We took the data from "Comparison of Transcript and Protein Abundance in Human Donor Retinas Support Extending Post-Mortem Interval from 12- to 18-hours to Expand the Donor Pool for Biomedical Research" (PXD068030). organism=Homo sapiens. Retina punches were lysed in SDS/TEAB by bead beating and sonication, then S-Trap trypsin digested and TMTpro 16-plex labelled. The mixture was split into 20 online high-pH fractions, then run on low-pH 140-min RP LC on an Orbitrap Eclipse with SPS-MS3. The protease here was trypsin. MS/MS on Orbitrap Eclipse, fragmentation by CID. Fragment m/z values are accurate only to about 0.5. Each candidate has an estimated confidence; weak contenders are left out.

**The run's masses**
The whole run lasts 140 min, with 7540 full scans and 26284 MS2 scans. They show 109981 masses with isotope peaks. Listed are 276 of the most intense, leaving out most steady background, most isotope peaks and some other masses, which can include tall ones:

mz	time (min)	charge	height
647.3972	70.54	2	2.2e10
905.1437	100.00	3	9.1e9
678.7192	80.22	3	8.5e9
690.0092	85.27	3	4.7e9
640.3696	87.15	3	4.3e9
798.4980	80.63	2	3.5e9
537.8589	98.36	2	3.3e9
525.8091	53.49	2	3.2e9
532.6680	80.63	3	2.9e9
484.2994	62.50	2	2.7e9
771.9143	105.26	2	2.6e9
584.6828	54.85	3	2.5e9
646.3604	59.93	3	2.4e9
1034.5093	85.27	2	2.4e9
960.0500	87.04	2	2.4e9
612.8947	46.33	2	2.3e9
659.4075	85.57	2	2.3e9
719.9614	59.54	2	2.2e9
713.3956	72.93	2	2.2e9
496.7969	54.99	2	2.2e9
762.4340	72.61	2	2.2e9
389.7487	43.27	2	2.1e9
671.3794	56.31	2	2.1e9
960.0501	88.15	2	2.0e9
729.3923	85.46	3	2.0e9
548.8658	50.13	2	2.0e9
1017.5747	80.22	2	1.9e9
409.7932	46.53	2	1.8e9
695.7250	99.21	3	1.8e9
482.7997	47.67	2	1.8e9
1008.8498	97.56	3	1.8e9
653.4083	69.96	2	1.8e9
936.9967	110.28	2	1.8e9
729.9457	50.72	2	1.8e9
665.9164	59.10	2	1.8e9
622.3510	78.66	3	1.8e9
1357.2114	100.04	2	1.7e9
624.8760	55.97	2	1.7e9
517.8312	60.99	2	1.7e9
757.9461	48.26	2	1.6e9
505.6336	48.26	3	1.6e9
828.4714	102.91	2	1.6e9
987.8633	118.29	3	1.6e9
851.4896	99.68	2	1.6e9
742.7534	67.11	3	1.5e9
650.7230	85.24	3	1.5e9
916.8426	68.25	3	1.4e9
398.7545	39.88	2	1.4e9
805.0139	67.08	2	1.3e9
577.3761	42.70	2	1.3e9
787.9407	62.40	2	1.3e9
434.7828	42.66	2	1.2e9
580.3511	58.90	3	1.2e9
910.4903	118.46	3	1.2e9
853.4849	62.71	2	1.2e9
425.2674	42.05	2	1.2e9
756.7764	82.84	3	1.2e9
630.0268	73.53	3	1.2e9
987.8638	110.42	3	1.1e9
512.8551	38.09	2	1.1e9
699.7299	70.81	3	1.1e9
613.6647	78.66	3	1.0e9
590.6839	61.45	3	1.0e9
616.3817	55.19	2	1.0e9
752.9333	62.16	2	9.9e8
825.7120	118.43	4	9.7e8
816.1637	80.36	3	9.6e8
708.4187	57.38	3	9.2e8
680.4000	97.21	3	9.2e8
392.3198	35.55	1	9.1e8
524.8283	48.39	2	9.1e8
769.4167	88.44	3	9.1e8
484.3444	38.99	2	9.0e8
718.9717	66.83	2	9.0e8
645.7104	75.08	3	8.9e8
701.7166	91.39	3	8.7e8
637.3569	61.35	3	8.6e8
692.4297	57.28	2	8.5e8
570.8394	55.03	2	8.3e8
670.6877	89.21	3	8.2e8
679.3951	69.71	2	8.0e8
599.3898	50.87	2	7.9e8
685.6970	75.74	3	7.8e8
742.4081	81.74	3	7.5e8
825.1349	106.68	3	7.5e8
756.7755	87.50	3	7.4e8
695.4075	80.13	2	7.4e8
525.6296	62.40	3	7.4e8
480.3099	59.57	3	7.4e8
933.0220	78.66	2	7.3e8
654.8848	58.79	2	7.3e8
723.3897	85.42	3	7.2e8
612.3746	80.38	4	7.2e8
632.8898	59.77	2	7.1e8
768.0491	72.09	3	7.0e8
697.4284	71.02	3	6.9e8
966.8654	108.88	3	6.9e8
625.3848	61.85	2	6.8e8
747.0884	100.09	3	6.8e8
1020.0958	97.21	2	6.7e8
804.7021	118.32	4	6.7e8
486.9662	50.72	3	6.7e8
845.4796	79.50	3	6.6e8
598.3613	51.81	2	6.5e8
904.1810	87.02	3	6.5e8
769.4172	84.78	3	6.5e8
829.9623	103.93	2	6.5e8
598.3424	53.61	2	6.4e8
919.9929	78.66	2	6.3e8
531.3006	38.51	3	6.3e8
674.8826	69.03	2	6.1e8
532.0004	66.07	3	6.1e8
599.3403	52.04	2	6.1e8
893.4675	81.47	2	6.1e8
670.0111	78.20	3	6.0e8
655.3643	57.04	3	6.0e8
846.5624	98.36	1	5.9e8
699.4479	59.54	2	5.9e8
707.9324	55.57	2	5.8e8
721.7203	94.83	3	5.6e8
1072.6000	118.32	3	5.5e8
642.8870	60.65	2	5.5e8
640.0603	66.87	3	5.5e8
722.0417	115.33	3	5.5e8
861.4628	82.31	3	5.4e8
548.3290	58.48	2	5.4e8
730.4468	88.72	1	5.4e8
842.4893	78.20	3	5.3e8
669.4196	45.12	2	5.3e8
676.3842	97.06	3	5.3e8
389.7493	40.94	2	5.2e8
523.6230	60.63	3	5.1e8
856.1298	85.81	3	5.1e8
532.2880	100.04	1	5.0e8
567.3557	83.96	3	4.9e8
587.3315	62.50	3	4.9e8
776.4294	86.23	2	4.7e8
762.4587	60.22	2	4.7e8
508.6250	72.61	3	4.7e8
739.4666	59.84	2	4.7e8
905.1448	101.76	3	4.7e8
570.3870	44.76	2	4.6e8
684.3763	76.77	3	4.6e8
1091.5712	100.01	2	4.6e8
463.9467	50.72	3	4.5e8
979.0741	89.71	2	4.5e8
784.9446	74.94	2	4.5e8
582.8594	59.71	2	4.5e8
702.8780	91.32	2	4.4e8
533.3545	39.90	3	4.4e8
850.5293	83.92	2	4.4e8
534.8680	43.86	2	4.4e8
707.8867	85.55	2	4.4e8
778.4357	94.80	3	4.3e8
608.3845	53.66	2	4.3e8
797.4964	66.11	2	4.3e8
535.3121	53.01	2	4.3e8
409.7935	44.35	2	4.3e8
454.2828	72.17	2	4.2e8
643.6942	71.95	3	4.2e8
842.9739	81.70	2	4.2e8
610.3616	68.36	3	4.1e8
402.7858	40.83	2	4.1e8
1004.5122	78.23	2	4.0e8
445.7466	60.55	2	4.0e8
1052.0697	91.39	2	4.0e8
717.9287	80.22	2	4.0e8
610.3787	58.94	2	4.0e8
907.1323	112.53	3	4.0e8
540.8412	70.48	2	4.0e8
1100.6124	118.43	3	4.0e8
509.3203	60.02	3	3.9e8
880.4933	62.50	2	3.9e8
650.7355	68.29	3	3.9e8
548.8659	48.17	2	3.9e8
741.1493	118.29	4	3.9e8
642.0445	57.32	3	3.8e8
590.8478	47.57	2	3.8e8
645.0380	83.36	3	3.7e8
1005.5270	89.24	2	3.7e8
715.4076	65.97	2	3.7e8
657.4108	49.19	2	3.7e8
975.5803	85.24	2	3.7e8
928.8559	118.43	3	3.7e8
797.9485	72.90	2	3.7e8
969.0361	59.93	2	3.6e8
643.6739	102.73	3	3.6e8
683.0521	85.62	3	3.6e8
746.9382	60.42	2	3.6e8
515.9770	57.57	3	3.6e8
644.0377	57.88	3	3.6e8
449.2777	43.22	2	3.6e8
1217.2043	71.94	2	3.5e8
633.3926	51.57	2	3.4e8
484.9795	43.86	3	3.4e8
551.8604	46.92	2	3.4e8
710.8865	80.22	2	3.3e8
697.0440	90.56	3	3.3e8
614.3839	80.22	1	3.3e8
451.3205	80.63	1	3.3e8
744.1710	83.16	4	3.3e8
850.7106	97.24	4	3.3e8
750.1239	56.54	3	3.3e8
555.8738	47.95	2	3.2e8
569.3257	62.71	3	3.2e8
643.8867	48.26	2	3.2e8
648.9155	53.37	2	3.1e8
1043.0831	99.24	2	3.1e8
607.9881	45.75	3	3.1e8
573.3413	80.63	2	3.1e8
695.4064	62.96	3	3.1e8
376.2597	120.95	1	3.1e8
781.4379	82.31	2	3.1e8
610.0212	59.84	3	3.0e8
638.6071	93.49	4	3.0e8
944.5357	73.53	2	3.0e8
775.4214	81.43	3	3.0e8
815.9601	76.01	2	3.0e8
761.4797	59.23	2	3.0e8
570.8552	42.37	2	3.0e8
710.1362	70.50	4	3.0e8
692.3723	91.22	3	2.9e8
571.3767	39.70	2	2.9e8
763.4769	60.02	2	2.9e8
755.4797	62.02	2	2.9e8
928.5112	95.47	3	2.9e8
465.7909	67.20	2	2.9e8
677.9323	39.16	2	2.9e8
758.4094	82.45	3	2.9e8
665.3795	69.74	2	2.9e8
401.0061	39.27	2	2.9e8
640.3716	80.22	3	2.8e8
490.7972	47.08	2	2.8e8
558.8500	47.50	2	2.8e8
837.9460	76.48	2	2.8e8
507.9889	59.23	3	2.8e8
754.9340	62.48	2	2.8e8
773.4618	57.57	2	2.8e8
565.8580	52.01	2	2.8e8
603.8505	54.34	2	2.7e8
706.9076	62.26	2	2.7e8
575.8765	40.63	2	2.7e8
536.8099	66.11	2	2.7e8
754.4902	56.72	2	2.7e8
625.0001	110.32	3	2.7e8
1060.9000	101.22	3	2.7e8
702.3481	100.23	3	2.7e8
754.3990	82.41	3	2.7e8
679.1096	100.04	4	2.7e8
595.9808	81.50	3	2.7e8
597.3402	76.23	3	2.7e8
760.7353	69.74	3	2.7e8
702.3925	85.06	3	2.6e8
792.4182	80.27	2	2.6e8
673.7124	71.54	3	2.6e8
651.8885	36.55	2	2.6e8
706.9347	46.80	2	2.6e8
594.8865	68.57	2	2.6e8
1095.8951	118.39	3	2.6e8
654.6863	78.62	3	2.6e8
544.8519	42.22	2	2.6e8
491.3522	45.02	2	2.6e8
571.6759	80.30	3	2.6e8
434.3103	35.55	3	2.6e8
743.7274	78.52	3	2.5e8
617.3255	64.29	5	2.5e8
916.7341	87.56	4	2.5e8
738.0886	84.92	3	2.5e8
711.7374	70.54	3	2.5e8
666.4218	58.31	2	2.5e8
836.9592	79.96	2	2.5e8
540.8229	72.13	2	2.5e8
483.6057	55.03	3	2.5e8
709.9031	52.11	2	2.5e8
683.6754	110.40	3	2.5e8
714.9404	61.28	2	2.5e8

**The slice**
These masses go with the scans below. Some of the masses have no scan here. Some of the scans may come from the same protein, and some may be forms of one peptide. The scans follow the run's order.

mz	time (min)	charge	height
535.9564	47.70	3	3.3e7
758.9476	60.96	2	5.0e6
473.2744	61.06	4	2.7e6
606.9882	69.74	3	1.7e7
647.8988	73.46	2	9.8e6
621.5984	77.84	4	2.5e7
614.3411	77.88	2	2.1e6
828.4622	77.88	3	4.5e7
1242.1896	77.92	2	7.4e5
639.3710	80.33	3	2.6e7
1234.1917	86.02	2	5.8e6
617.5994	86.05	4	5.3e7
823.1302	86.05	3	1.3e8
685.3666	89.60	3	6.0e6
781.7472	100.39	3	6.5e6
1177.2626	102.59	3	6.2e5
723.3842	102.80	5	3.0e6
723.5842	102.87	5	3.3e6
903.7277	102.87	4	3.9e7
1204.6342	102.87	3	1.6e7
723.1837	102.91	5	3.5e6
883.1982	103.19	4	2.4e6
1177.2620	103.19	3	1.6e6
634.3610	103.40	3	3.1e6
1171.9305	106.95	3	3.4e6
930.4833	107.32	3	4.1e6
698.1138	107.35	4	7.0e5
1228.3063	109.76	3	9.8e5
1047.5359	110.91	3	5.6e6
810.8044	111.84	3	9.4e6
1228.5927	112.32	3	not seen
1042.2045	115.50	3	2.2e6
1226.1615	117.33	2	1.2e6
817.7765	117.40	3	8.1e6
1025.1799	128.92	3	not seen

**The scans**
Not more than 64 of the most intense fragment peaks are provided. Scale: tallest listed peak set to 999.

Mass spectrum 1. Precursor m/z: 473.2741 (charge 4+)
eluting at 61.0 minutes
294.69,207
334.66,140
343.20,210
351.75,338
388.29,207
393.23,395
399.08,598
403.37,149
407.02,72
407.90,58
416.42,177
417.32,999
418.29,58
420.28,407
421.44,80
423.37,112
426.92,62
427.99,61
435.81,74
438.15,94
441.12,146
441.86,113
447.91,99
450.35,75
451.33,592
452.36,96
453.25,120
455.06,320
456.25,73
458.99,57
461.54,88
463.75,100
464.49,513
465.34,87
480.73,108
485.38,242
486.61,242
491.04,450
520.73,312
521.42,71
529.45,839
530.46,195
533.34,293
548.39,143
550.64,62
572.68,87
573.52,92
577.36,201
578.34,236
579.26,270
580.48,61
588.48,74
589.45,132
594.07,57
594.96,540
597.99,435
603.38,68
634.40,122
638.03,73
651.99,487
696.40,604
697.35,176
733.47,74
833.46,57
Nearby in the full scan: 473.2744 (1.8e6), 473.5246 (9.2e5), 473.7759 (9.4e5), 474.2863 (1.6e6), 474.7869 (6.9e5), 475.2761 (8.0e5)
Labelled peaks:
y3^2 351.75
y7^3 399.08
y4^2 416.42
b4^2 417.32
b1 420.28
b1 isotope 421.44
y1 451.33
y1 isotope 452.36
y9^3 491.04
y6^2 529.45
b2 533.34
y2 588.48
b7^2 594.96
y7^2 597.99
b8^2 651.99
b3 696.40
b3 isotope 697.35
b4 833.46
Putative peptide: [+304.2071]-DLYHILENHK[+304.2071]
Posterior probability: 99%
Also possible: -
Source protein: Homeobox protein SIX3 (SIX3, O95343)

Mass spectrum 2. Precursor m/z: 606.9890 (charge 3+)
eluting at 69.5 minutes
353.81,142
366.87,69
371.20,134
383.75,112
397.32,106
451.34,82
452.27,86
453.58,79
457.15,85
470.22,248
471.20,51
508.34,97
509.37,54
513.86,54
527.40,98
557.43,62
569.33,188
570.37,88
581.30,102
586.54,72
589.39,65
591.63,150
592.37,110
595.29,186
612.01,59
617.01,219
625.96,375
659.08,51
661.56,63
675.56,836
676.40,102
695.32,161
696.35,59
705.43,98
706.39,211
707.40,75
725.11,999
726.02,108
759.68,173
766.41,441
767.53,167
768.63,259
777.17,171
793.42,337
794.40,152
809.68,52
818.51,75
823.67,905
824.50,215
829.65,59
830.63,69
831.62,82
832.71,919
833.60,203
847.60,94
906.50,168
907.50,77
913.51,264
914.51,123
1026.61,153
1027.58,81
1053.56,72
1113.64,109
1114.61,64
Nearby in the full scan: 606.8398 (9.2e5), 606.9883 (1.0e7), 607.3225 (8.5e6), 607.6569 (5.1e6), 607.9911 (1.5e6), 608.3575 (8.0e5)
Labelled peaks:
y6^2 353.81
y3 371.20
y7^2 397.32
b1 452.27
y4 470.22
y4 isotope 471.20
b6^2 513.86
y9^2 527.40
b7^2 557.43
y5 569.33
y5 isotope 570.37
b2 581.30
b8-18^2 617.01
b8^2 625.96
b9^2 675.56
b3 695.32
b3 isotope 696.35
y6 706.39
y6 isotope 707.40
b10^2 725.11
b4 766.41
b4 isotope 767.53
b11^2 768.63
y7 793.42
y7 isotope 794.40
b12-18^2 823.67
b12^2 832.71
y8 906.50
y8 isotope 907.50
b5 913.51
b5 isotope 914.51
b6 1026.61
b6 isotope 1027.58
y9 1053.56
b7 1113.64
b7 isotope 1114.61
Putative peptide: [+304.2071]-FENAFLSHVVSQH
Posterior probability: 99%
Also possible: -
Source protein: ATP synthase F(1) complex subunit alpha, mitochondrial (ATP5F1A, P25705)

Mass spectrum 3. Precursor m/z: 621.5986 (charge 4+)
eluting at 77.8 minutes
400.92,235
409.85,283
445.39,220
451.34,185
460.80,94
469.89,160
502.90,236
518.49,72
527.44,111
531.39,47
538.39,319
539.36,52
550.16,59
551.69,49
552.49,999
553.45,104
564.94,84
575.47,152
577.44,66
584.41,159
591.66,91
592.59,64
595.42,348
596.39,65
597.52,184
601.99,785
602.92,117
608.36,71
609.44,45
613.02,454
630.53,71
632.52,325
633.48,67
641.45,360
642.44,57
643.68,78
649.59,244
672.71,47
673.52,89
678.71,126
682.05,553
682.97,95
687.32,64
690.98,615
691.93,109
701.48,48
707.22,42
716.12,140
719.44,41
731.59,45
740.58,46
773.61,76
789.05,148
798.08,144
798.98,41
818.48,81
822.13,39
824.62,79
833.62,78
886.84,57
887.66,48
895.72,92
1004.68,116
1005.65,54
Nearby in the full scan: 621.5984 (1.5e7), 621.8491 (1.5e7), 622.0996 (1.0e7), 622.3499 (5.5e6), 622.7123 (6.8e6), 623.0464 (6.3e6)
Labelled peaks:
y1 451.34
y6^2 469.89
y7^2 527.44
b2 531.39
y2 538.39
y2 isotope 539.36
b8^2 552.49
y3-18 577.44
y8^2 584.41
y3 595.42
y3 isotope 596.39
b9^2 601.99
b3 632.52
b3 isotope 633.48
y9^2 641.45
y10-18^2 682.05
y10^2 690.98
b4-18 701.48
b11^2 716.12
b4 719.44
y11^2 740.58
b12^2 773.61
y12-18^2 789.05
y12^2 798.08
b5 818.48
b13^2 822.13
y13^2 833.62
b14^2 895.72
b7 1004.68
b7 isotope 1005.65
Putative peptide: [+304.2071]-LITSVADVVNNDPM[+15.9949]VGSK[+304.2071]
Posterior probability: 99%
Also possible: -
Source protein: Glycogen phosphorylase, liver form (PYGL, P06737)

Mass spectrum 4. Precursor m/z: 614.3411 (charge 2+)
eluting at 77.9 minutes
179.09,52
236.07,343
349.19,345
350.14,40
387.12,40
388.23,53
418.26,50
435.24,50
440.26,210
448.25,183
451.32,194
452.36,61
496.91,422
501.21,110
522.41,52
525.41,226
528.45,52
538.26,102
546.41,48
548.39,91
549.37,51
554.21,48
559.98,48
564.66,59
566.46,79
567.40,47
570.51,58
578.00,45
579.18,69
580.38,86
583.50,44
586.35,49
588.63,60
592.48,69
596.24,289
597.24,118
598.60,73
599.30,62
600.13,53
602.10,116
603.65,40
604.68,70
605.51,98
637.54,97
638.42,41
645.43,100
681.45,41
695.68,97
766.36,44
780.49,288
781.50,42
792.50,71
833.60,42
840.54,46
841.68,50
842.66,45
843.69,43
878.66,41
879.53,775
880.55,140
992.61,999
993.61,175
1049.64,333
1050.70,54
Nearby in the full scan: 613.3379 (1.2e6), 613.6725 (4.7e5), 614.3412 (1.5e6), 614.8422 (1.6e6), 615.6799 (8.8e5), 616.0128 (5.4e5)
Labelled peaks:
y1 179.09
y2 236.07
y3 349.19
y3 isotope 350.14
y4 448.25
b2 580.38
precursor-18^2 605.51
b4 780.49
b4 isotope 781.50
b5 879.53
b5 isotope 880.55
b6 992.61
b6 isotope 993.61
b7 1049.64
b7 isotope 1050.70
Putative peptide: [+304.2071]-FQSIVIGC[+57.0215]
Posterior probability: 99%
Also possible: -
Source protein: BAG family molecular chaperone regulator 2 (BAG2, O95816)

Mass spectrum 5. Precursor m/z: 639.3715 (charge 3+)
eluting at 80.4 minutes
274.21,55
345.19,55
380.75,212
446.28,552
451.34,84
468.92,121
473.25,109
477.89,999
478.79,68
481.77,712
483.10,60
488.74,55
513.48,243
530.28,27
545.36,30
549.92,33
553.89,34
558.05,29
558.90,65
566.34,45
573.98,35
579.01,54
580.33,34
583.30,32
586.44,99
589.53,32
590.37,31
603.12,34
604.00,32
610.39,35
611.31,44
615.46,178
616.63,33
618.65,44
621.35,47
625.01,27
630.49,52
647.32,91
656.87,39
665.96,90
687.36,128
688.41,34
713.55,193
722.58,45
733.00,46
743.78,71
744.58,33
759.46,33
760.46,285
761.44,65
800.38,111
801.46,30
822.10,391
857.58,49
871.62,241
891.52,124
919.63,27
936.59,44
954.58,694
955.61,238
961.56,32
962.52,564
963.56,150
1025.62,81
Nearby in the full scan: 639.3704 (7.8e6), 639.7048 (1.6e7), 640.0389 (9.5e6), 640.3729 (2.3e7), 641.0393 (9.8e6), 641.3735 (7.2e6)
Labelled peaks:
y2 274.21
y3 345.19
b4^2 380.75
b5^2 446.28
y9-18^2 468.92
y4 473.25
y9^2 477.89
b6^2 481.77
y10^2 513.48
b7^2 530.28
b8^2 558.90
y11^2 579.01
y5 586.44
b9^2 615.46
b3 647.32
b10^2 665.96
y6 687.36
y6 isotope 688.41
b11-18^2 713.55
b4 760.46
b4 isotope 761.44
y7 800.38
y7 isotope 801.46
b13^2 822.10
y8 857.58
b14^2 871.62
b5 891.52
y9-18 936.59
y9 954.58
y9 isotope 955.61
b6 962.52
b6 isotope 963.56
y10 1025.62
Putative peptide: [+304.2071]-DLNLMAPGLTIQAVR
Posterior probability: 99%
Also possible: -
Source protein: Erlin-1 (ERLIN1, O75477)

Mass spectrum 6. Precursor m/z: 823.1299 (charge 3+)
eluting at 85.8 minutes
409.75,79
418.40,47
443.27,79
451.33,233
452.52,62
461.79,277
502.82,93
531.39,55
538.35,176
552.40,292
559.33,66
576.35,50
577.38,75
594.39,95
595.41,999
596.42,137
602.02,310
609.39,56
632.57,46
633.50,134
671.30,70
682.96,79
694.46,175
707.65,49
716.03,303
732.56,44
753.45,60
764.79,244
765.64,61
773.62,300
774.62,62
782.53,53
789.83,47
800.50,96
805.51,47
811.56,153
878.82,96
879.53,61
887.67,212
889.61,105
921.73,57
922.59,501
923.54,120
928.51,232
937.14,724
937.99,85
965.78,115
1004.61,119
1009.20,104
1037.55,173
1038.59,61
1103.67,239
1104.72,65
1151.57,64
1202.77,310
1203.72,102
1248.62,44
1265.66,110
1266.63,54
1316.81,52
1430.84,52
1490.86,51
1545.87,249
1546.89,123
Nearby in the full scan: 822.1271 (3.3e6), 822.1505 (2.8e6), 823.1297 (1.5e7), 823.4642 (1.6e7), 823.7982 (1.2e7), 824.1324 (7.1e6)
Against scan 3, the neutral mass is about 16.00 Da lighter. The peaks in common include scan 3's b7, b8^2, b9^2, b11^2, b12^2, y1, y2 and y3. Moved by the same mass, divided by the ion's charge: scan 3's b14^2 to 887.67, y6^2 to 461.79, y8^2 to 576.35, y9^2 to 633.50, y10^2 to 682.96.
Labelled peaks:
b1 418.40
y1 451.33
y1 isotope 452.52
y6^2 461.79
b7^2 502.82
b2 531.39
y2 538.35
b8^2 552.40
y8^2 576.35
y3-18 577.38
y3 595.41
y3 isotope 596.42
b9^2 602.02
b3 632.57
y9^2 633.50
y10^2 682.96
y4 694.46
b11^2 716.03
y11^2 732.56
b12^2 773.62
y12^2 789.83
b5-18 800.50
b14^2 887.67
b6 889.61
y6 922.59
y6 isotope 923.54
b15^2 937.14
b16^2 965.78
b7 1004.61
b17^2 1009.20
y7 1037.55
y7 isotope 1038.59
b8 1103.67
b8 isotope 1104.72
y8 1151.57
b9 1202.77
b9 isotope 1203.72
y9-17 1248.62
y9 1265.66
y9 isotope 1266.63
b10 1316.81
b11 1430.84
b12 1545.87
b12 isotope 1546.89
Putative peptide: [+304.2071]-LITSVADVVNNDPMVGSK[+304.2071]
Posterior probability: 99%
Also possible: -
Source protein: Glycogen phosphorylase, liver form (PYGL, P06737)

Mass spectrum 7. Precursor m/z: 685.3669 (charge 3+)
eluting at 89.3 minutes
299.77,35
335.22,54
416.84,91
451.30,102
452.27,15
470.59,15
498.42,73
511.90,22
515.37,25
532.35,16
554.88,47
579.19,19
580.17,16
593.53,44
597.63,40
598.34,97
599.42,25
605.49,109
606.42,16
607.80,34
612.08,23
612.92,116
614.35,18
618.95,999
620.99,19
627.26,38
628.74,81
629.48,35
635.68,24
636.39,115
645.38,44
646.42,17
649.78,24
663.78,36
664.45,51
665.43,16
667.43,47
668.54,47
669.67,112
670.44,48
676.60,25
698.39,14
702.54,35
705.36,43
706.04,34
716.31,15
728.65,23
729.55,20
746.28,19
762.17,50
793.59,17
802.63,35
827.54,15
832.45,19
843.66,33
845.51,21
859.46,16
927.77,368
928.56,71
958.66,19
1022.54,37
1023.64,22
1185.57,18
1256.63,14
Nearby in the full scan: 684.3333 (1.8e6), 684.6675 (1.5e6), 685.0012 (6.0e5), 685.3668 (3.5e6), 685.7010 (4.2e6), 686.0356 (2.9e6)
Labelled peaks:
y2^2 299.77
y3^2 335.22
y4^2 416.84
y1 451.30
y1 isotope 452.27
y5^2 498.42
y6^2 554.88
y2 598.34
y2 isotope 599.42
y7^2 605.49
b11^2 612.08
b6-18 627.26
b6 645.38
b6 isotope 646.42
y8^2 or y3 669.67
y9^2 705.36
y10^2 762.17
b14^2 802.63
y11^2 843.66
b8 845.51
y13^2 927.77
Putative peptide: SIPAYLAETLYYAM[+15.9949]K[+304.2071]
Posterior probability: 99%
Also possible: -
Source protein: Annexin A5 (ANXA5, P08758)

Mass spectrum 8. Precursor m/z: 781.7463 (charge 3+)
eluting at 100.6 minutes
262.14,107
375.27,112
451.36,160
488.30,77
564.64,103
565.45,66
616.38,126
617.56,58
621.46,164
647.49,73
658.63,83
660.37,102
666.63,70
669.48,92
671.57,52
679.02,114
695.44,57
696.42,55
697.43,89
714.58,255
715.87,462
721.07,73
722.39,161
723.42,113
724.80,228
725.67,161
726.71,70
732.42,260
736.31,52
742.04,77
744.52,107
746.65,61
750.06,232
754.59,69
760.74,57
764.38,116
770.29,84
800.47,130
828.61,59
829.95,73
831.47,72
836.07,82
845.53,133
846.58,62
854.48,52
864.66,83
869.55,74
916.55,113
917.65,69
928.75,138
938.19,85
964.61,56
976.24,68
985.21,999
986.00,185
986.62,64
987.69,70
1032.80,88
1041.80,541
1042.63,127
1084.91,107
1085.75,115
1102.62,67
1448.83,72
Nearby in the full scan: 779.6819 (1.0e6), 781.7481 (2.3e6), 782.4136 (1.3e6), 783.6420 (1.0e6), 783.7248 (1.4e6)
Labelled peaks:
y2 262.14
y3 375.27
y4 488.30
y5 616.38
y5 isotope 617.56
b9^2 621.46
b10^2 679.02
b11^2 714.58
b4 722.39
y6 744.52
b12^2 750.06
b13^2 800.47
y7 845.53
y7 isotope 846.58
b14^2 864.66
b5 869.55
y8 916.55
y8 isotope 917.65
b15^2 928.75
b16^2 985.21
y9 987.69
b17-18^2 1032.80
b17^2 1041.80
b18^2 1084.91
y10 1102.62
Putative peptide: [+304.2071]-AFAQFGSDLDAATQQLLSR
Posterior probability: 90%
Also possible: -
Source protein: ATP synthase F(1) complex subunit alpha, mitochondrial (ATP5F1A, P25705)

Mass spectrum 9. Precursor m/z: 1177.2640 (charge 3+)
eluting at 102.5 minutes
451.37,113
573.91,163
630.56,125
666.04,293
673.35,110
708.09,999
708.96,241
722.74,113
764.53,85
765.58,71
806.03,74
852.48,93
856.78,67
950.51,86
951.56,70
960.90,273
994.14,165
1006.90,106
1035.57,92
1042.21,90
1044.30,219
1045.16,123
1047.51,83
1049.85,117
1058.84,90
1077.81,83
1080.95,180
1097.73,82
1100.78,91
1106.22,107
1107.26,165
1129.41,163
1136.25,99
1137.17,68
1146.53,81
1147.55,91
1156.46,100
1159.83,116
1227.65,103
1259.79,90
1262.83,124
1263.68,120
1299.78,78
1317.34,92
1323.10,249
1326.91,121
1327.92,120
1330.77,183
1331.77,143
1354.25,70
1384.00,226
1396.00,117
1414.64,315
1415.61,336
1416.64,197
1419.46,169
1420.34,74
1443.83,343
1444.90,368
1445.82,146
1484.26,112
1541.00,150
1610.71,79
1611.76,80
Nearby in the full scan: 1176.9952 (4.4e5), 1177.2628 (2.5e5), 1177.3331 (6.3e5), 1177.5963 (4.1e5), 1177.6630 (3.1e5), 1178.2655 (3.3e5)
Labelled peaks:
y12^2 708.09
y14^2 806.03
y15^2 856.78
y8 950.51
b14^2 960.90
y18^2 1044.30
b6 1047.51
b16-18^2 1049.85
b16^2 1058.84
y19^2 1100.78
b17^2 1107.26
y20^2 1136.25
b7 1146.53
b8 1259.79
y11 1317.34
b9 1330.77
b9 isotope 1331.77
b22-18^2 1396.00
y12 1414.64
y12 isotope 1415.61
b10 1443.83
b10 isotope 1444.90
b11 1541.00
y14 1610.71
y14 isotope 1611.76
Putative peptide: [+304.2071]-WIDTQVVLALPYDTPVPGYM[+15.9949]NNTVN[+0.9840]TMR
Posterior probability: 45%
Also possible: [+304.2071]-WIDTQVVLALPYDTPVPGYM[+15.9949]NN[+0.9840]TVNTMR (prob. 25%); [+304.2071]-WIDTQVVLALPYDTPVPGYM[+15.9949]N[+0.9840]NTVNTMR (prob. 20%); [+304.2071]-WIDTQVVLALPYDTPVPGYMNNTVN[+0.9840]TM[+15.9949]R (prob. 5%)
The site of the modification is ambiguous.
Source protein: Glycogen phosphorylase, liver form (PYGL, P06737)

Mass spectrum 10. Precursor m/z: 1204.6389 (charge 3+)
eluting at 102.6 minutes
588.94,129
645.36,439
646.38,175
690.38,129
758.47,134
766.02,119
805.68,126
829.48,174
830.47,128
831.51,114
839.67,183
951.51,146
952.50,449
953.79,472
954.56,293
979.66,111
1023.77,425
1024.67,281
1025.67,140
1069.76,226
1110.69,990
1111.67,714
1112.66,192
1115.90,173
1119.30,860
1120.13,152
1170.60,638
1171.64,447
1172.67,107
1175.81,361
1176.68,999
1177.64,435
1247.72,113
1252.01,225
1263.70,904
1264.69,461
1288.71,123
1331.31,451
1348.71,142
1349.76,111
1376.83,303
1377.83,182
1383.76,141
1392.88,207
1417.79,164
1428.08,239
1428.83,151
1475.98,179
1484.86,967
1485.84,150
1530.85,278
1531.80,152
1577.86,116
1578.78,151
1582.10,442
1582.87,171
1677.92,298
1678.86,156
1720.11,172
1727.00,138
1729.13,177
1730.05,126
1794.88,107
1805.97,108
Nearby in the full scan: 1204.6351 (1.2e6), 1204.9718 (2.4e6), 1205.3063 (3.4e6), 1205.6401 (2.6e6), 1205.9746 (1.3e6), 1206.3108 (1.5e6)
Labelled peaks:
y5 645.36
y5 isotope 646.38
b5 690.38
y6 758.47
y7 829.48
b7 952.50
y10 1110.69
y10 isotope 1111.67
y20^2 1115.90
b9 1170.60
b9 isotope 1171.64
y11 1247.72
b21^2 1252.01
y12 1348.71
y12 isotope 1349.76
b25^2 1428.08
y14 1577.86
Putative peptide: [+304.2071]-GAGTVFDAFPDQVAIQLNDTHPALAIPELMR
Posterior probability: 90%
Also possible: -
Source protein: Glycogen phosphorylase, liver form (PYGL, P06737)

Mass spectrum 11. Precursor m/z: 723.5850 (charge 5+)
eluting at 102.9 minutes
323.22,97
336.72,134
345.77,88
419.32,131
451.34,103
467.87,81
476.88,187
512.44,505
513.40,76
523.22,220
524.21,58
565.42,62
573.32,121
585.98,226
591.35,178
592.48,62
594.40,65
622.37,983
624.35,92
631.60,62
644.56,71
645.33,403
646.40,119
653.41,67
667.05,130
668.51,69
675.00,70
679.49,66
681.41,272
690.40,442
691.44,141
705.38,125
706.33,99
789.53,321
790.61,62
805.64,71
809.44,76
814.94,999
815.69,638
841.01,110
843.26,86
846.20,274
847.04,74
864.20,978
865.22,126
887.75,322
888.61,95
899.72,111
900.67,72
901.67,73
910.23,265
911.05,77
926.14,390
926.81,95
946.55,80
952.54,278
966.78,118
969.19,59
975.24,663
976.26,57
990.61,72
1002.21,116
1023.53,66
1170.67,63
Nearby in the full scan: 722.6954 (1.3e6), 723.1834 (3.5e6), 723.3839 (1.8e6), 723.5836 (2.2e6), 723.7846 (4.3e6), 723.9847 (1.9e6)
Labelled peaks:
y5^2 323.22
y3 419.32
b7^2 476.88
b8^2 512.44
b4-18 573.32
b9^2 585.98
b4 591.35
b4 isotope 592.48
y11^2 624.35
y5 645.33
y5 isotope 646.40
y12^2 675.00
b5 690.40
b5 isotope 691.44
y14^2 789.53
y22^3 814.94
y15^2 846.20
y23^3 864.20
y24^3 887.75
y16^2 910.23
y25^3 926.14
b7 952.54
y17^2 966.78
y26^3 975.24
y18^2 1002.21
b8 1023.53
b9 1170.67
Putative peptide: [+304.2071]-GAGTVFDAFPDQVAIQLNDTHPALAIPELMR selected as M+2
Posterior probability: 98%
Also possible: -
Source protein: Glycogen phosphorylase, liver form (PYGL, P06737)

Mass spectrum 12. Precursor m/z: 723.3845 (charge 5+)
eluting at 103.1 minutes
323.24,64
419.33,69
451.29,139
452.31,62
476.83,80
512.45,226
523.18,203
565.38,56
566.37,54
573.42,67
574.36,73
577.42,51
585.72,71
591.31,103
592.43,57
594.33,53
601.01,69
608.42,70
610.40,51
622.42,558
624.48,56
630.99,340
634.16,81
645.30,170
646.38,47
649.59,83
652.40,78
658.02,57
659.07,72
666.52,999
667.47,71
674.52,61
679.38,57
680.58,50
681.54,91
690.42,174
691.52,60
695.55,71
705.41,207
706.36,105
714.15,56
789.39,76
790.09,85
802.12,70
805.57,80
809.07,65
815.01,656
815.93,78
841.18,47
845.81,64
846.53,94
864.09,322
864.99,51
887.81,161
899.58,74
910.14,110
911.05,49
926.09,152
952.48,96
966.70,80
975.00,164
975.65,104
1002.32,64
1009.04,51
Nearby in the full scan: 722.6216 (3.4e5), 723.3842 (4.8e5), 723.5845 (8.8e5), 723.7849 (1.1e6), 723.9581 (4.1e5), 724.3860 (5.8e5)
Labelled peaks:
b7^2 476.83
b8^2 512.45
b4 591.31
y5 645.30
y5 isotope 646.38
b5 690.42
b5 isotope 691.52
y22^3 815.01
y23^3 864.09
y24^3 887.81
y16^2 910.14
y25^3 926.09
b7 952.48
y17^2 966.70
y26^3 975.00
Putative peptide: [+304.2071]-GAGTVFDAFPDQVAIQLNDTHPALAIPELMR selected as M+1
Posterior probability: 98%
Also possible: -
Source protein: Glycogen phosphorylase, liver form (PYGL, P06737)

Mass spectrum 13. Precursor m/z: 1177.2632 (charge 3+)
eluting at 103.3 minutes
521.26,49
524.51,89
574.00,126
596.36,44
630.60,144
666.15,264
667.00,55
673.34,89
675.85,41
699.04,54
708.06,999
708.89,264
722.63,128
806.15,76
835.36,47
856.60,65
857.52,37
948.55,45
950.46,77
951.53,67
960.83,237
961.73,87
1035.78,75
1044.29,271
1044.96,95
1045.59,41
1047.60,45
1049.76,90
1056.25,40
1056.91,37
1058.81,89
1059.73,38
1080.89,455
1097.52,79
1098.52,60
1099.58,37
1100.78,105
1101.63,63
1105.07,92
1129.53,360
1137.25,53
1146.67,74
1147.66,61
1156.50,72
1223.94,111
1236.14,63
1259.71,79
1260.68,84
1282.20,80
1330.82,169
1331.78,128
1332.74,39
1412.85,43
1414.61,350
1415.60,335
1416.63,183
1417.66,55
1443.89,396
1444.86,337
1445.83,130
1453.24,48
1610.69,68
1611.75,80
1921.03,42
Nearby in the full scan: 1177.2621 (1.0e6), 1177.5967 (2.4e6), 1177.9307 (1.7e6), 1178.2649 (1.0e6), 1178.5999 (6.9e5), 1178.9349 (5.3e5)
Labelled peaks:
y4 521.26
b6^2 524.51
b7^2 574.00
b8^2 or y10^2 630.60
b9^2 666.15
y12^2 708.06
b10^2 722.63
y14^2 806.15
y7 835.36
y15^2 856.60
b5 948.55
y8 950.46
b14^2 960.83
y18^2 1044.29
b6 1047.60
b16-18^2 1049.76
b16^2 1058.81
y9 1097.52
y9 isotope 1098.52
y19^2 1100.78
b7-17 1129.53
b7 1146.67
b7 isotope 1147.66
b8 1259.71
y10 1260.68
b9 1330.82
b9 isotope 1331.78
y12 1414.61
y12 isotope 1415.60
b10 1443.89
b10 isotope 1444.86
y14 1610.69
y14 isotope 1611.75
Putative peptide: [+304.2071]-WIDTQVVLALPYDTPVPGYM[+15.9949]N[+0.9840]NTVNTMR
Posterior probability: 85%
Also possible: [+304.2071]-WIDTQVVLALPYDTPVPGYM[+15.9949]NN[+0.9840]TVNTMR (prob. 10%)
The site of the modification is ambiguous.
Source protein: Glycogen phosphorylase, liver form (PYGL, P06737)

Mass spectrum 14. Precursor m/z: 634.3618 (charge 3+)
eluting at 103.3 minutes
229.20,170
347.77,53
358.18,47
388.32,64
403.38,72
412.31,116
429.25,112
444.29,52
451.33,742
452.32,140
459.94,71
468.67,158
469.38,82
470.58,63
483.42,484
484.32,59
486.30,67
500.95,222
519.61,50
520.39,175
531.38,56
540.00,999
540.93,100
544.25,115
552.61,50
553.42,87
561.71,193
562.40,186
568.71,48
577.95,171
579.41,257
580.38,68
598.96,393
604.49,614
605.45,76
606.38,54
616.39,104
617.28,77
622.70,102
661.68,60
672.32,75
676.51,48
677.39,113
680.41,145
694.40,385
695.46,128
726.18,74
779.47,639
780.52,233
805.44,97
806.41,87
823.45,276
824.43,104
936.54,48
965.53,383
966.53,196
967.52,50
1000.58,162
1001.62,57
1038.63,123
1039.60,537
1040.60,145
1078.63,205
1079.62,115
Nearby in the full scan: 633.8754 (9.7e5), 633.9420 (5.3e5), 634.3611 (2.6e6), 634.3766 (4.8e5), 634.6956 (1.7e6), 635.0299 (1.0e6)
Labelled peaks:
y3^2 347.77
y4^2 412.31
y1 451.33
y1 isotope 452.32
y5-18^2 459.94
y5^2 468.67
b5^2 483.42
b6^2 540.00
y6^2 561.71
y2 579.41
y2 isotope 580.38
b7^2 604.49
y3-17 677.39
b3 680.41
y3 694.40
y3 isotope 695.46
b4 779.47
b4 isotope 780.52
y4-18 805.44
y4 823.45
y4 isotope 824.43
y5 936.54
b5 965.53
b5 isotope 966.53
b6 1078.63
b6 isotope 1079.62
Putative peptide: [+304.2071]-N[+0.9840]FIVWLEDQK[+304.2071]
Posterior probability: 95%
Also possible: -
Source protein: RNA transcription, translation and transport factor protein (RTRAF, Q9Y224)

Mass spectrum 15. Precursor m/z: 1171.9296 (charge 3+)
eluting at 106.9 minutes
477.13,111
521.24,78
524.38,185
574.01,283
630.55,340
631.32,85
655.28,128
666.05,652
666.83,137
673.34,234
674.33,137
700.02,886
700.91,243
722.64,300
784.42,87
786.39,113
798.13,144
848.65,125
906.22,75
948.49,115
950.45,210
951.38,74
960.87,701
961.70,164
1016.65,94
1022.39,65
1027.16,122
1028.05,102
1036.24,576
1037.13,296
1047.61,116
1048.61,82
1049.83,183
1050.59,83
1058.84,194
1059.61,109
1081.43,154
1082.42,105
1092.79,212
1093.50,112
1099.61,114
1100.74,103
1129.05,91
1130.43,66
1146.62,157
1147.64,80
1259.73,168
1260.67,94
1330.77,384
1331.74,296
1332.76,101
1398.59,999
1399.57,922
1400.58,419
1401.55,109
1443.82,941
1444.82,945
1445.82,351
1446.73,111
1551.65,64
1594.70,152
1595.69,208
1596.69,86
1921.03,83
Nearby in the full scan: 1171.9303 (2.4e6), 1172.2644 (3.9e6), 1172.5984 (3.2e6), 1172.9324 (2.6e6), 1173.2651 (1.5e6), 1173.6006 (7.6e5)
Labelled peaks:
y4 521.24
b6^2 524.38
b7^2 574.01
b8^2 630.55
b9^2 666.05
y12^2 700.02
b10^2 722.64
y14^2 798.13
y15^2 848.65
y16^2 906.22
b5 948.49
y8 950.45
y8 isotope 951.38
b14^2 960.87
y18-18^2 1027.16
y18^2 1036.24
b6 1047.61
b6 isotope 1048.61
b16-18^2 1049.83
b16^2 1058.84
y9 1081.43
y9 isotope 1082.42
y19^2 1092.79
b7 1146.62
b7 isotope 1147.64
b8 1259.73
b8 isotope 1260.67
b9 1330.77
b9 isotope 1331.74
y12 1398.59
y12 isotope 1399.57
b10 1443.82
b10 isotope 1444.82
y14 1594.70
Putative peptide: [+304.2071]-WIDTQVVLALPYDTPVPGYMNN[+0.9840]TVNTMR
Posterior probability: 45%
Also possible: [+304.2071]-WIDTQVVLALPYDTPVPGYMN[+0.9840]NTVNTMR (prob. 25%); [+304.2071]-WIDTQVVLALPYDTPVPGYMNNTVN[+0.9840]TMR (prob. 15%)
The site of the modification is ambiguous.
Source protein: Glycogen phosphorylase, liver form (PYGL, P06737)

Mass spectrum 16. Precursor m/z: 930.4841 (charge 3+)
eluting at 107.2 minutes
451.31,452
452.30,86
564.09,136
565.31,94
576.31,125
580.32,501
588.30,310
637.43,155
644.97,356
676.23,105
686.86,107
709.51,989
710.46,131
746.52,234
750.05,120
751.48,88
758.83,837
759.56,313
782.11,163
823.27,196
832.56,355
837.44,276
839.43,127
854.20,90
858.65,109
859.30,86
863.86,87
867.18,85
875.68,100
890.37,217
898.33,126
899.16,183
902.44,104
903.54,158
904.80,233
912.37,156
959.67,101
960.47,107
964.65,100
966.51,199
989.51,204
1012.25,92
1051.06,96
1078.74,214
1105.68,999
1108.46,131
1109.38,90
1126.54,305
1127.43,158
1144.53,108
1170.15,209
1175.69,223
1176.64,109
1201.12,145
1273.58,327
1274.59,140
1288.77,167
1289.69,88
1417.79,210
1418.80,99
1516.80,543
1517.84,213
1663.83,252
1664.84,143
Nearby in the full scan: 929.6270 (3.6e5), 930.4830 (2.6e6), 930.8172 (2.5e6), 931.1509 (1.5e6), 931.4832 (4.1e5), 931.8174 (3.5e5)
Labelled peaks:
y1 451.31
y1 isotope 452.30
b3 576.31
y2 580.32
b8^2 588.30
y7^2 637.43
b9^2 644.97
y8^2 686.86
b10^2 or y3 709.51
b5 746.52
b11-18^2 750.05
y9^2 751.48
b11^2 758.83
b12^2 832.56
y4 837.44
b13-18^2 903.54
b13^2 912.37
y5 966.51
b7 989.51
b16^2 1105.68
y6 1126.54
y6 isotope 1127.43
b17^2 1170.15
b8 1175.69
b8 isotope 1176.64
y7 1273.58
y7 isotope 1274.59
b9 1288.77
b9 isotope 1289.69
b10 1417.79
b10 isotope 1418.80
b11 1516.80
b11 isotope 1517.84
b12 1663.83
b12 isotope 1664.84
Putative peptide: [+304.2071]-SIAGIDQWLEVFC[+57.0215]EQEEK[+304.2071]
Posterior probability: 99%
Also possible: -
Source protein: DNA repair protein complementing XP-C cells (XPC, Q01831)

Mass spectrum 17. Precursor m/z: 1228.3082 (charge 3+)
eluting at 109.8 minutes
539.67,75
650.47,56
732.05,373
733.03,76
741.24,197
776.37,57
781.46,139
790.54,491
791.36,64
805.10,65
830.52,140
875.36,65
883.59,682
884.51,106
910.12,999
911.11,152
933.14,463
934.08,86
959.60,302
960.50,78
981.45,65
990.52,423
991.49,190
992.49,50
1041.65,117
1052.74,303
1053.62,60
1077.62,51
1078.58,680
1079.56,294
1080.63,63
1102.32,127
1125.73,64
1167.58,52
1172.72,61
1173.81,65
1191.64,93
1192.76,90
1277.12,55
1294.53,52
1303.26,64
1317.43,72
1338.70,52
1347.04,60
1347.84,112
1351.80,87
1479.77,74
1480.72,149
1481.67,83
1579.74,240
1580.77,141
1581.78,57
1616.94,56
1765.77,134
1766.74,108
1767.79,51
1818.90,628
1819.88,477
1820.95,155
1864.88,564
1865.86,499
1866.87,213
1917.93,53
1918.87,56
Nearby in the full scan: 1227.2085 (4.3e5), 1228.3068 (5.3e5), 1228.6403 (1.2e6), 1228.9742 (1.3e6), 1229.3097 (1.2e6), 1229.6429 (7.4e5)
Labelled peaks:
y4 781.46
b11^2 790.54
y11^2 805.10
b5 830.52
b12^2 883.59
y13^2 910.12
b13^2 933.14
y14^2 959.60
b6 990.52
b6 isotope 991.49
y15^2 1052.74
y7 1078.58
y7 isotope 1079.56
y16^2 1102.32
y8 1191.64
b19^2 1303.26
y20^2 1347.04
b20^2 or y9 1351.80
y10 1479.77
b10 1480.72
b10 isotope 1481.67
b11 1579.74
b11 isotope 1580.77
b25^2 1616.94
b12 1765.77
b12 isotope 1766.74
y13 1818.90
y13 isotope 1819.88
b13 1864.88
b13 isotope 1865.86
y14 1917.93
y14 isotope 1918.87
Putative peptide: [+304.2071]-PSDLLC[+57.0215]PETYVWVPIEQC[+57.0215]LPSLENSK[+304.2071]
Posterior probability: 99%
Also possible: -
Source protein: Isoform ATE1-2 of Arginyl-tRNA--protein transferase 1 (ATE1, O95260-2) (or a close relative)

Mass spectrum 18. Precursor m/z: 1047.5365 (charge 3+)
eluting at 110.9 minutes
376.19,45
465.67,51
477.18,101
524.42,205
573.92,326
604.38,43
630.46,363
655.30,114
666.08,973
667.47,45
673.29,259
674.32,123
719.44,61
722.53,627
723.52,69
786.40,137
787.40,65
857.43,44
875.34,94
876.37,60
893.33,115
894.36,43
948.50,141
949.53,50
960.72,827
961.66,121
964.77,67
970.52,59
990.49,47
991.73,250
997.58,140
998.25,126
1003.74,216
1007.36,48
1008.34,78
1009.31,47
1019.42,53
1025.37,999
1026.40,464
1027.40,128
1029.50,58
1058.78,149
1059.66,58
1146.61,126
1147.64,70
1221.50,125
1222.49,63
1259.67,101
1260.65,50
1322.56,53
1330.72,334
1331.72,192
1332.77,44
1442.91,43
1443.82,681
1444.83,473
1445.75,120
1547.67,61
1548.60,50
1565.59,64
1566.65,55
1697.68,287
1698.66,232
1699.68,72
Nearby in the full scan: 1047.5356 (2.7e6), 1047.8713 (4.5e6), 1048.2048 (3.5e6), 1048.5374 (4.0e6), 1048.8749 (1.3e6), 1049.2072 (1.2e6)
Compared with scan 13, this peptide measures about 389.18 Da lighter. Shared peaks include scan 13's b7^2, b8, b9, b9^2, b10, b10^2, b14^2 and b16^2. Shifted by that mass: that scan's y12 to 1025.37 (y9 here), y14 to 1221.50 (y11 here).
Labelled peaks:
b6^2 524.42
b7^2 573.92
b2 604.38
b8^2 630.46
b9^2 666.08
b3 719.44
b10^2 722.53
b5 948.50
b5 isotope 949.53
b14^2 960.72
y9-18 1007.36
y9-17 1008.34
y9-17 isotope 1009.31
y9 1025.37
y9 isotope 1026.40
b6-18 1029.50
b16^2 1058.78
b7 1146.61
b7 isotope 1147.64
y11 1221.50
y11 isotope 1222.49
b8 1259.67
b8 isotope 1260.65
y12 1322.56
b9 1330.72
b9 isotope 1331.72
b10 1443.82
b10 isotope 1444.83
y15 1697.68
y15 isotope 1698.66
Putative peptide: [+304.2071]-WIDTQVVLALPYDTPVP[+15.9949]GYMNNTVN
Posterior probability: 50%
Also possible: [+304.2071]-WIDTQVVLALPYDTPVPGYM[+15.9949]NNTVN (prob. 35%)
The site of the modification is ambiguous.
Source protein: Glycogen phosphorylase, liver form (PYGL, P06737)

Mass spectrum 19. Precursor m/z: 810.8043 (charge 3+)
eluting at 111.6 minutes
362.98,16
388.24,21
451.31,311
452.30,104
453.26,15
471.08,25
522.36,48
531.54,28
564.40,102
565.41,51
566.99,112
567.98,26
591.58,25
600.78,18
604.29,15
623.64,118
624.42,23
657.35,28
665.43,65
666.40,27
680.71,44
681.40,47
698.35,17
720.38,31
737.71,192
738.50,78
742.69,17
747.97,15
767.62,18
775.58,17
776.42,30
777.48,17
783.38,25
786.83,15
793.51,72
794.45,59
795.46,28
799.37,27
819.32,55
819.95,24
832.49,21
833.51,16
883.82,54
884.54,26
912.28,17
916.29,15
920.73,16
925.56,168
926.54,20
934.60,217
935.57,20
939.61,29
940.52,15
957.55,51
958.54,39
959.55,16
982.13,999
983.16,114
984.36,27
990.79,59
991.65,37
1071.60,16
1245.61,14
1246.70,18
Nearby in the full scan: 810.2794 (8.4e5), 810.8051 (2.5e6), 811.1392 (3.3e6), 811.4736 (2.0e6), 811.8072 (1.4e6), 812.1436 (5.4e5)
Labelled peaks:
y1 451.31
y1 isotope 452.30
b8-18^2 522.36
b8^2 531.54
y2 564.40
b9^2 566.99
b10^2 623.64
y3 665.43
y3 isotope 666.40
b12^2 737.71
y4-18 776.42
y4-18 isotope 777.48
b5 832.49
y5-18 939.61
y5-18 isotope 940.52
y5 957.55
y5 isotope 958.54
Putative peptide: [+304.2071]-SDVLLGTAALDIYETLK[+304.2071]
Posterior probability: 90%
Also possible: -
Source protein: E3 ubiquitin-protein ligase Itchy homolog (ITCH, Q96J02)

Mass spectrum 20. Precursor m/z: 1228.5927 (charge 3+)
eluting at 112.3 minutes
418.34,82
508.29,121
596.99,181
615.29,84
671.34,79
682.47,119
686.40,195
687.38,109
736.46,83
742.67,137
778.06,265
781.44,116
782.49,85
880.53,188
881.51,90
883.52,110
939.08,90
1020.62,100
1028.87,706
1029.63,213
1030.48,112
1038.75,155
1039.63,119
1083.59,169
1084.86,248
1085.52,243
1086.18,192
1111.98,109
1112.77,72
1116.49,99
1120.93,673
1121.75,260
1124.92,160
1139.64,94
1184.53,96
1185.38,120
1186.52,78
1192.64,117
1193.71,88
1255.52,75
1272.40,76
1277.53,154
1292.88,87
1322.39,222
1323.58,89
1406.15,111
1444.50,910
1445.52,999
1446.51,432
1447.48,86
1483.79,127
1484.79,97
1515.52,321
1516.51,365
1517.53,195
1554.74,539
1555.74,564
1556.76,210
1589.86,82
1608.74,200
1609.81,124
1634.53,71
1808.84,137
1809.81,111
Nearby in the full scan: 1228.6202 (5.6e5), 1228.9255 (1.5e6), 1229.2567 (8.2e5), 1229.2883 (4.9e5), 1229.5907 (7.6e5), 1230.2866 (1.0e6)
Labelled peaks:
y5 671.34
b3 682.47
b13^2 778.06
b4 781.44
b5 880.53
b5 isotope 881.51
b7-18 1020.62
b17^2 1028.87
b18^2 1085.52
b19^2 1120.93
b8 1139.64
y10 1184.53
b9-18 1192.64
b9-18 isotope 1193.71
y12 1444.50
y12 isotope 1445.52
b12 1483.79
b12 isotope 1484.79
y13 1515.52
y13 isotope 1516.51
b13 1554.74
b13 isotope 1555.74
y30^2 1608.74
Putative peptide: [+304.2071]-YTIVVSATASDAAPLQYLAPYSGC[+47.9847]SMGEYFR
Posterior probability: 35%
Also possible: -
Source protein: ATP synthase F(1) complex subunit alpha, mitochondrial (ATP5F1A, P25705), if the peptide is right

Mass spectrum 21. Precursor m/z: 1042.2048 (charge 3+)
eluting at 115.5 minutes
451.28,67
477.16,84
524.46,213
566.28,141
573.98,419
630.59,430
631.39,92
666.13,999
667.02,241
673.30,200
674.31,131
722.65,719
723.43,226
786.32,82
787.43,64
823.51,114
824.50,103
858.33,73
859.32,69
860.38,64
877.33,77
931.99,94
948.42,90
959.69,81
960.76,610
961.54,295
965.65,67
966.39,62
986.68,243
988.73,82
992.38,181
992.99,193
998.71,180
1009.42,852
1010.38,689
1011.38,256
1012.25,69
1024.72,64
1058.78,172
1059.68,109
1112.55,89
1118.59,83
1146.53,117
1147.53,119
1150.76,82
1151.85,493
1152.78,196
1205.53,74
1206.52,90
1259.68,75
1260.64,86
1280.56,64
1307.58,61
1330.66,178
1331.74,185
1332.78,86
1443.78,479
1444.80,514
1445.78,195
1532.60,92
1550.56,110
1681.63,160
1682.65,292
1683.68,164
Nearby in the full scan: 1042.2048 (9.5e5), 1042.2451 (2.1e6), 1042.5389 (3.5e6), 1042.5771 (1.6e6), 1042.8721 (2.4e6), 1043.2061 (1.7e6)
Compared with scan 13, this peptide measures about 405.18 Da lighter. Shared peaks include scan 13's b7^2, b8, b9, b9^2, b10, b10^2, b14^2 and b16^2. Shifted by that mass: scan 13's y12 to 1009.42 (y9 here), y14 to 1205.53 (y11 here).
Labelled peaks:
b6^2 524.46
b7^2 573.98
b8^2 630.59
b9^2 666.13
b10^2 722.65
b5 948.42
b14^2 960.76
y9-17 992.38
y9 1009.42
y9 isotope 1010.38
b16^2 1058.78
a7 1118.59
b7 1146.53
y11 1205.53
b8 1259.68
b9 1330.66
b9 isotope 1331.74
b10 1443.78
b10 isotope 1444.80
y15 1681.63
Putative peptide: [+304.2071]-WIDTQVVLALPYDTPVPGYMNNTVN
Posterior probability: 90%
Also possible: -
Source protein: Glycogen phosphorylase, liver form (PYGL, P06737)

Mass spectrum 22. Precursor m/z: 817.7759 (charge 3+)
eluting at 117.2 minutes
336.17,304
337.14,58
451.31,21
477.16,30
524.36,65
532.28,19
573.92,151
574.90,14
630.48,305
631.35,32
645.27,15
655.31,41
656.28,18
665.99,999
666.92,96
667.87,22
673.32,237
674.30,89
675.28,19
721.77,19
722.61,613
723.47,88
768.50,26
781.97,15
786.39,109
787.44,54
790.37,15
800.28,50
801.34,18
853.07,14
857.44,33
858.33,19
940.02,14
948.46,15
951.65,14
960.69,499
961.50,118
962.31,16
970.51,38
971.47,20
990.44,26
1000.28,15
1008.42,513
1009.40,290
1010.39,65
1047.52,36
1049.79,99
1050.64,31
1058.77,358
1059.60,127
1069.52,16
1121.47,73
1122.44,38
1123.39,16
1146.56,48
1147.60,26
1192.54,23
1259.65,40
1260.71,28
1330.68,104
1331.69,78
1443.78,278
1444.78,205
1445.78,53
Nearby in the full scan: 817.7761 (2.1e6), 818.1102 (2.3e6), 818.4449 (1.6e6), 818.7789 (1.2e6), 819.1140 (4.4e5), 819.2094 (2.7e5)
Compared with scan 21, this peptide measures about 673.29 Da lighter. Shared peaks include scan 21's b8, b8^2, b9, b9^2, b10, b10^2, b14^2 and b16^2. Moved by the same mass: scan 21's y9 to 336.17 (y3 here), y15 to 1008.42 (y9 here).
Labelled peaks:
y3 336.17
b7^2 573.92
b8^2 630.48
b9^2 665.99
b10^2 722.61
b5 948.46
b14^2 960.69
y9-18 990.44
y9 1008.42
y9 isotope 1009.40
b6 1047.52
b16-18^2 1049.79
b16^2 1058.77
y10 1121.47
y10 isotope 1122.44
b7 1146.56
b7 isotope 1147.60
y11 1192.54
b8 1259.65
b8 isotope 1260.71
b9 1330.68
b9 isotope 1331.69
b10 1443.78
b10 isotope 1444.78
Putative peptide: [+304.2071]-WIDTQVVLALPYDTPVPGY
Posterior probability: 90%
Also possible: -
Source protein: Glycogen phosphorylase, liver form (PYGL, P06737)

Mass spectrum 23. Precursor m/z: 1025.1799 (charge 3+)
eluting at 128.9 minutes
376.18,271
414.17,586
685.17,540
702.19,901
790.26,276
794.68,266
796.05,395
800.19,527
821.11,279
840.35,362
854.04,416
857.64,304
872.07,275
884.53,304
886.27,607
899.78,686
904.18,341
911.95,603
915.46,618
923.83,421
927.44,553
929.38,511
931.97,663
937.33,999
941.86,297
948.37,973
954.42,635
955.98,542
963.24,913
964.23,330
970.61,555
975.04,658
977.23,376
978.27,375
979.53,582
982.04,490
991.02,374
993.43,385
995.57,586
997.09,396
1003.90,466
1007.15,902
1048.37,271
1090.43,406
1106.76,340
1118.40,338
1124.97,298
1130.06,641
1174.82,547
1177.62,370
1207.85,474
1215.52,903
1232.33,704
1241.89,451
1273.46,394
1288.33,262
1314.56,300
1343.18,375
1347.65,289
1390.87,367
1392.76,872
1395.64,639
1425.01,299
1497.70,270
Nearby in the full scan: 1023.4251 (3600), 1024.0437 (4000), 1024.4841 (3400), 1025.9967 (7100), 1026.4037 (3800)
Labelled peaks: no assignments
Putative peptide: unknown

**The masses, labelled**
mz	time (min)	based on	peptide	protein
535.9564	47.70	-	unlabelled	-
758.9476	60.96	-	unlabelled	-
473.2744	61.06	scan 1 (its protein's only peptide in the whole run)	[+304.2071]-DLYHILENHK[+304.2071]	SIX3 (rests on one peptide)
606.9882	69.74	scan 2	[+304.2071]-FENAFLSHVVSQH	ATP5F1A
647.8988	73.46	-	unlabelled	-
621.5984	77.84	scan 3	[+304.2071]-LITSVADVVNNDPM[+15.9949]VGSK[+304.2071]	PYGL
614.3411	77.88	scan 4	[+304.2071]-FQSIVIGC[+57.0215]	BAG2
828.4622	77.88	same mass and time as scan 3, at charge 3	[+304.2071]-LITSVADVVNNDPM[+15.9949]VGSK[+304.2071]	PYGL
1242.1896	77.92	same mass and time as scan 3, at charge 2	[+304.2071]-LITSVADVVNNDPM[+15.9949]VGSK[+304.2071]	PYGL
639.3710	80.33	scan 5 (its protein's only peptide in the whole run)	[+304.2071]-DLNLMAPGLTIQAVR	ERLIN1 (rests on one peptide)
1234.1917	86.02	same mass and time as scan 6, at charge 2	[+304.2071]-LITSVADVVNNDPMVGSK[+304.2071]	PYGL
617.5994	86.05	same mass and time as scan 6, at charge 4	[+304.2071]-LITSVADVVNNDPMVGSK[+304.2071]	PYGL
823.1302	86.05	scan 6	[+304.2071]-LITSVADVVNNDPMVGSK[+304.2071]	PYGL
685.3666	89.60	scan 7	SIPAYLAETLYYAM[+15.9949]K[+304.2071]	ANXA5
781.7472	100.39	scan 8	[+304.2071]-AFAQFGSDLDAATQQLLSR	ATP5F1A
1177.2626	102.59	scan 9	[+304.2071]-WIDTQVVLALPYDTPVPGYM[+15.9949]NNTVN[+0.9840]TMR (site uncertain)	PYGL
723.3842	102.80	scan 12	[+304.2071]-GAGTVFDAFPDQVAIQLNDTHPALAIPELMR selected as M+1	PYGL
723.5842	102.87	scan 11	[+304.2071]-GAGTVFDAFPDQVAIQLNDTHPALAIPELMR selected as M+2	PYGL
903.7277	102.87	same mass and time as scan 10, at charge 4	[+304.2071]-GAGTVFDAFPDQVAIQLNDTHPALAIPELMR	PYGL
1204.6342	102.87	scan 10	[+304.2071]-GAGTVFDAFPDQVAIQLNDTHPALAIPELMR	PYGL
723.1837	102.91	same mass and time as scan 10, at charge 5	[+304.2071]-GAGTVFDAFPDQVAIQLNDTHPALAIPELMR	PYGL
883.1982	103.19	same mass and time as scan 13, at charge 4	[+304.2071]-WIDTQVVLALPYDTPVPGYM[+15.9949]N[+0.9840]NTVNTMR (site uncertain)	PYGL
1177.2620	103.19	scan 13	[+304.2071]-WIDTQVVLALPYDTPVPGYM[+15.9949]N[+0.9840]NTVNTMR (site uncertain)	PYGL
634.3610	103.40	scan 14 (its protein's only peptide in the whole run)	[+304.2071]-N[+0.9840]FIVWLEDQK[+304.2071]	RTRAF (rests on one peptide)
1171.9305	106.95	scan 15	[+304.2071]-WIDTQVVLALPYDTPVPGYMNN[+0.9840]TVNTMR (site uncertain)	PYGL
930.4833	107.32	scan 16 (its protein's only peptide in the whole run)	[+304.2071]-SIAGIDQWLEVFC[+57.0215]EQEEK[+304.2071]	XPC (rests on one peptide)
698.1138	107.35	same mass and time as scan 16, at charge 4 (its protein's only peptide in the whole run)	[+304.2071]-SIAGIDQWLEVFC[+57.0215]EQEEK[+304.2071]	XPC (rests on one peptide)
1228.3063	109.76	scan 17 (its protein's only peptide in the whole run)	[+304.2071]-PSDLLC[+57.0215]PETYVWVPIEQC[+57.0215]LPSLENSK[+304.2071]	ATE1 (or a close relative) (rests on one peptide)
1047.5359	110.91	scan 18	[+304.2071]-WIDTQVVLALPYDTPVP[+15.9949]GYMNNTVN (site uncertain)	PYGL
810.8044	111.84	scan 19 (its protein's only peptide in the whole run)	[+304.2071]-SDVLLGTAALDIYETLK[+304.2071]	ITCH (rests on one peptide)
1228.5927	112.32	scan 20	[+304.2071]-YTIVVSATASDAAPLQYLAPYSGC[+47.9847]SMGEYFR (only a guess)	ATP5F1A, if the peptide is right
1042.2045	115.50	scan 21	[+304.2071]-WIDTQVVLALPYDTPVPGYMNNTVN	PYGL
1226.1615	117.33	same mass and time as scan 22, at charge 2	[+304.2071]-WIDTQVVLALPYDTPVPGY	PYGL
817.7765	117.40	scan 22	[+304.2071]-WIDTQVVLALPYDTPVPGY	PYGL
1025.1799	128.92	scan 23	unlabelled	-

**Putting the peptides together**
- Scans 2 and 8: 2 peptides of ATP synthase F(1) complex subunit alpha, mitochondrial (ATP5F1A, P25705). These scans cover residues 445-463 and 507-519 of its 553 residues. Scan 20 may belong here too.
- Scans 3, 6, 9, 10, 11, 12, 13, 15, 18, 21 and 22: 5 peptides of Glycogen phosphorylase, liver form (PYGL, P06737). These scans cover residues 216-243, 322-352 and 623-640 of its 847 residues.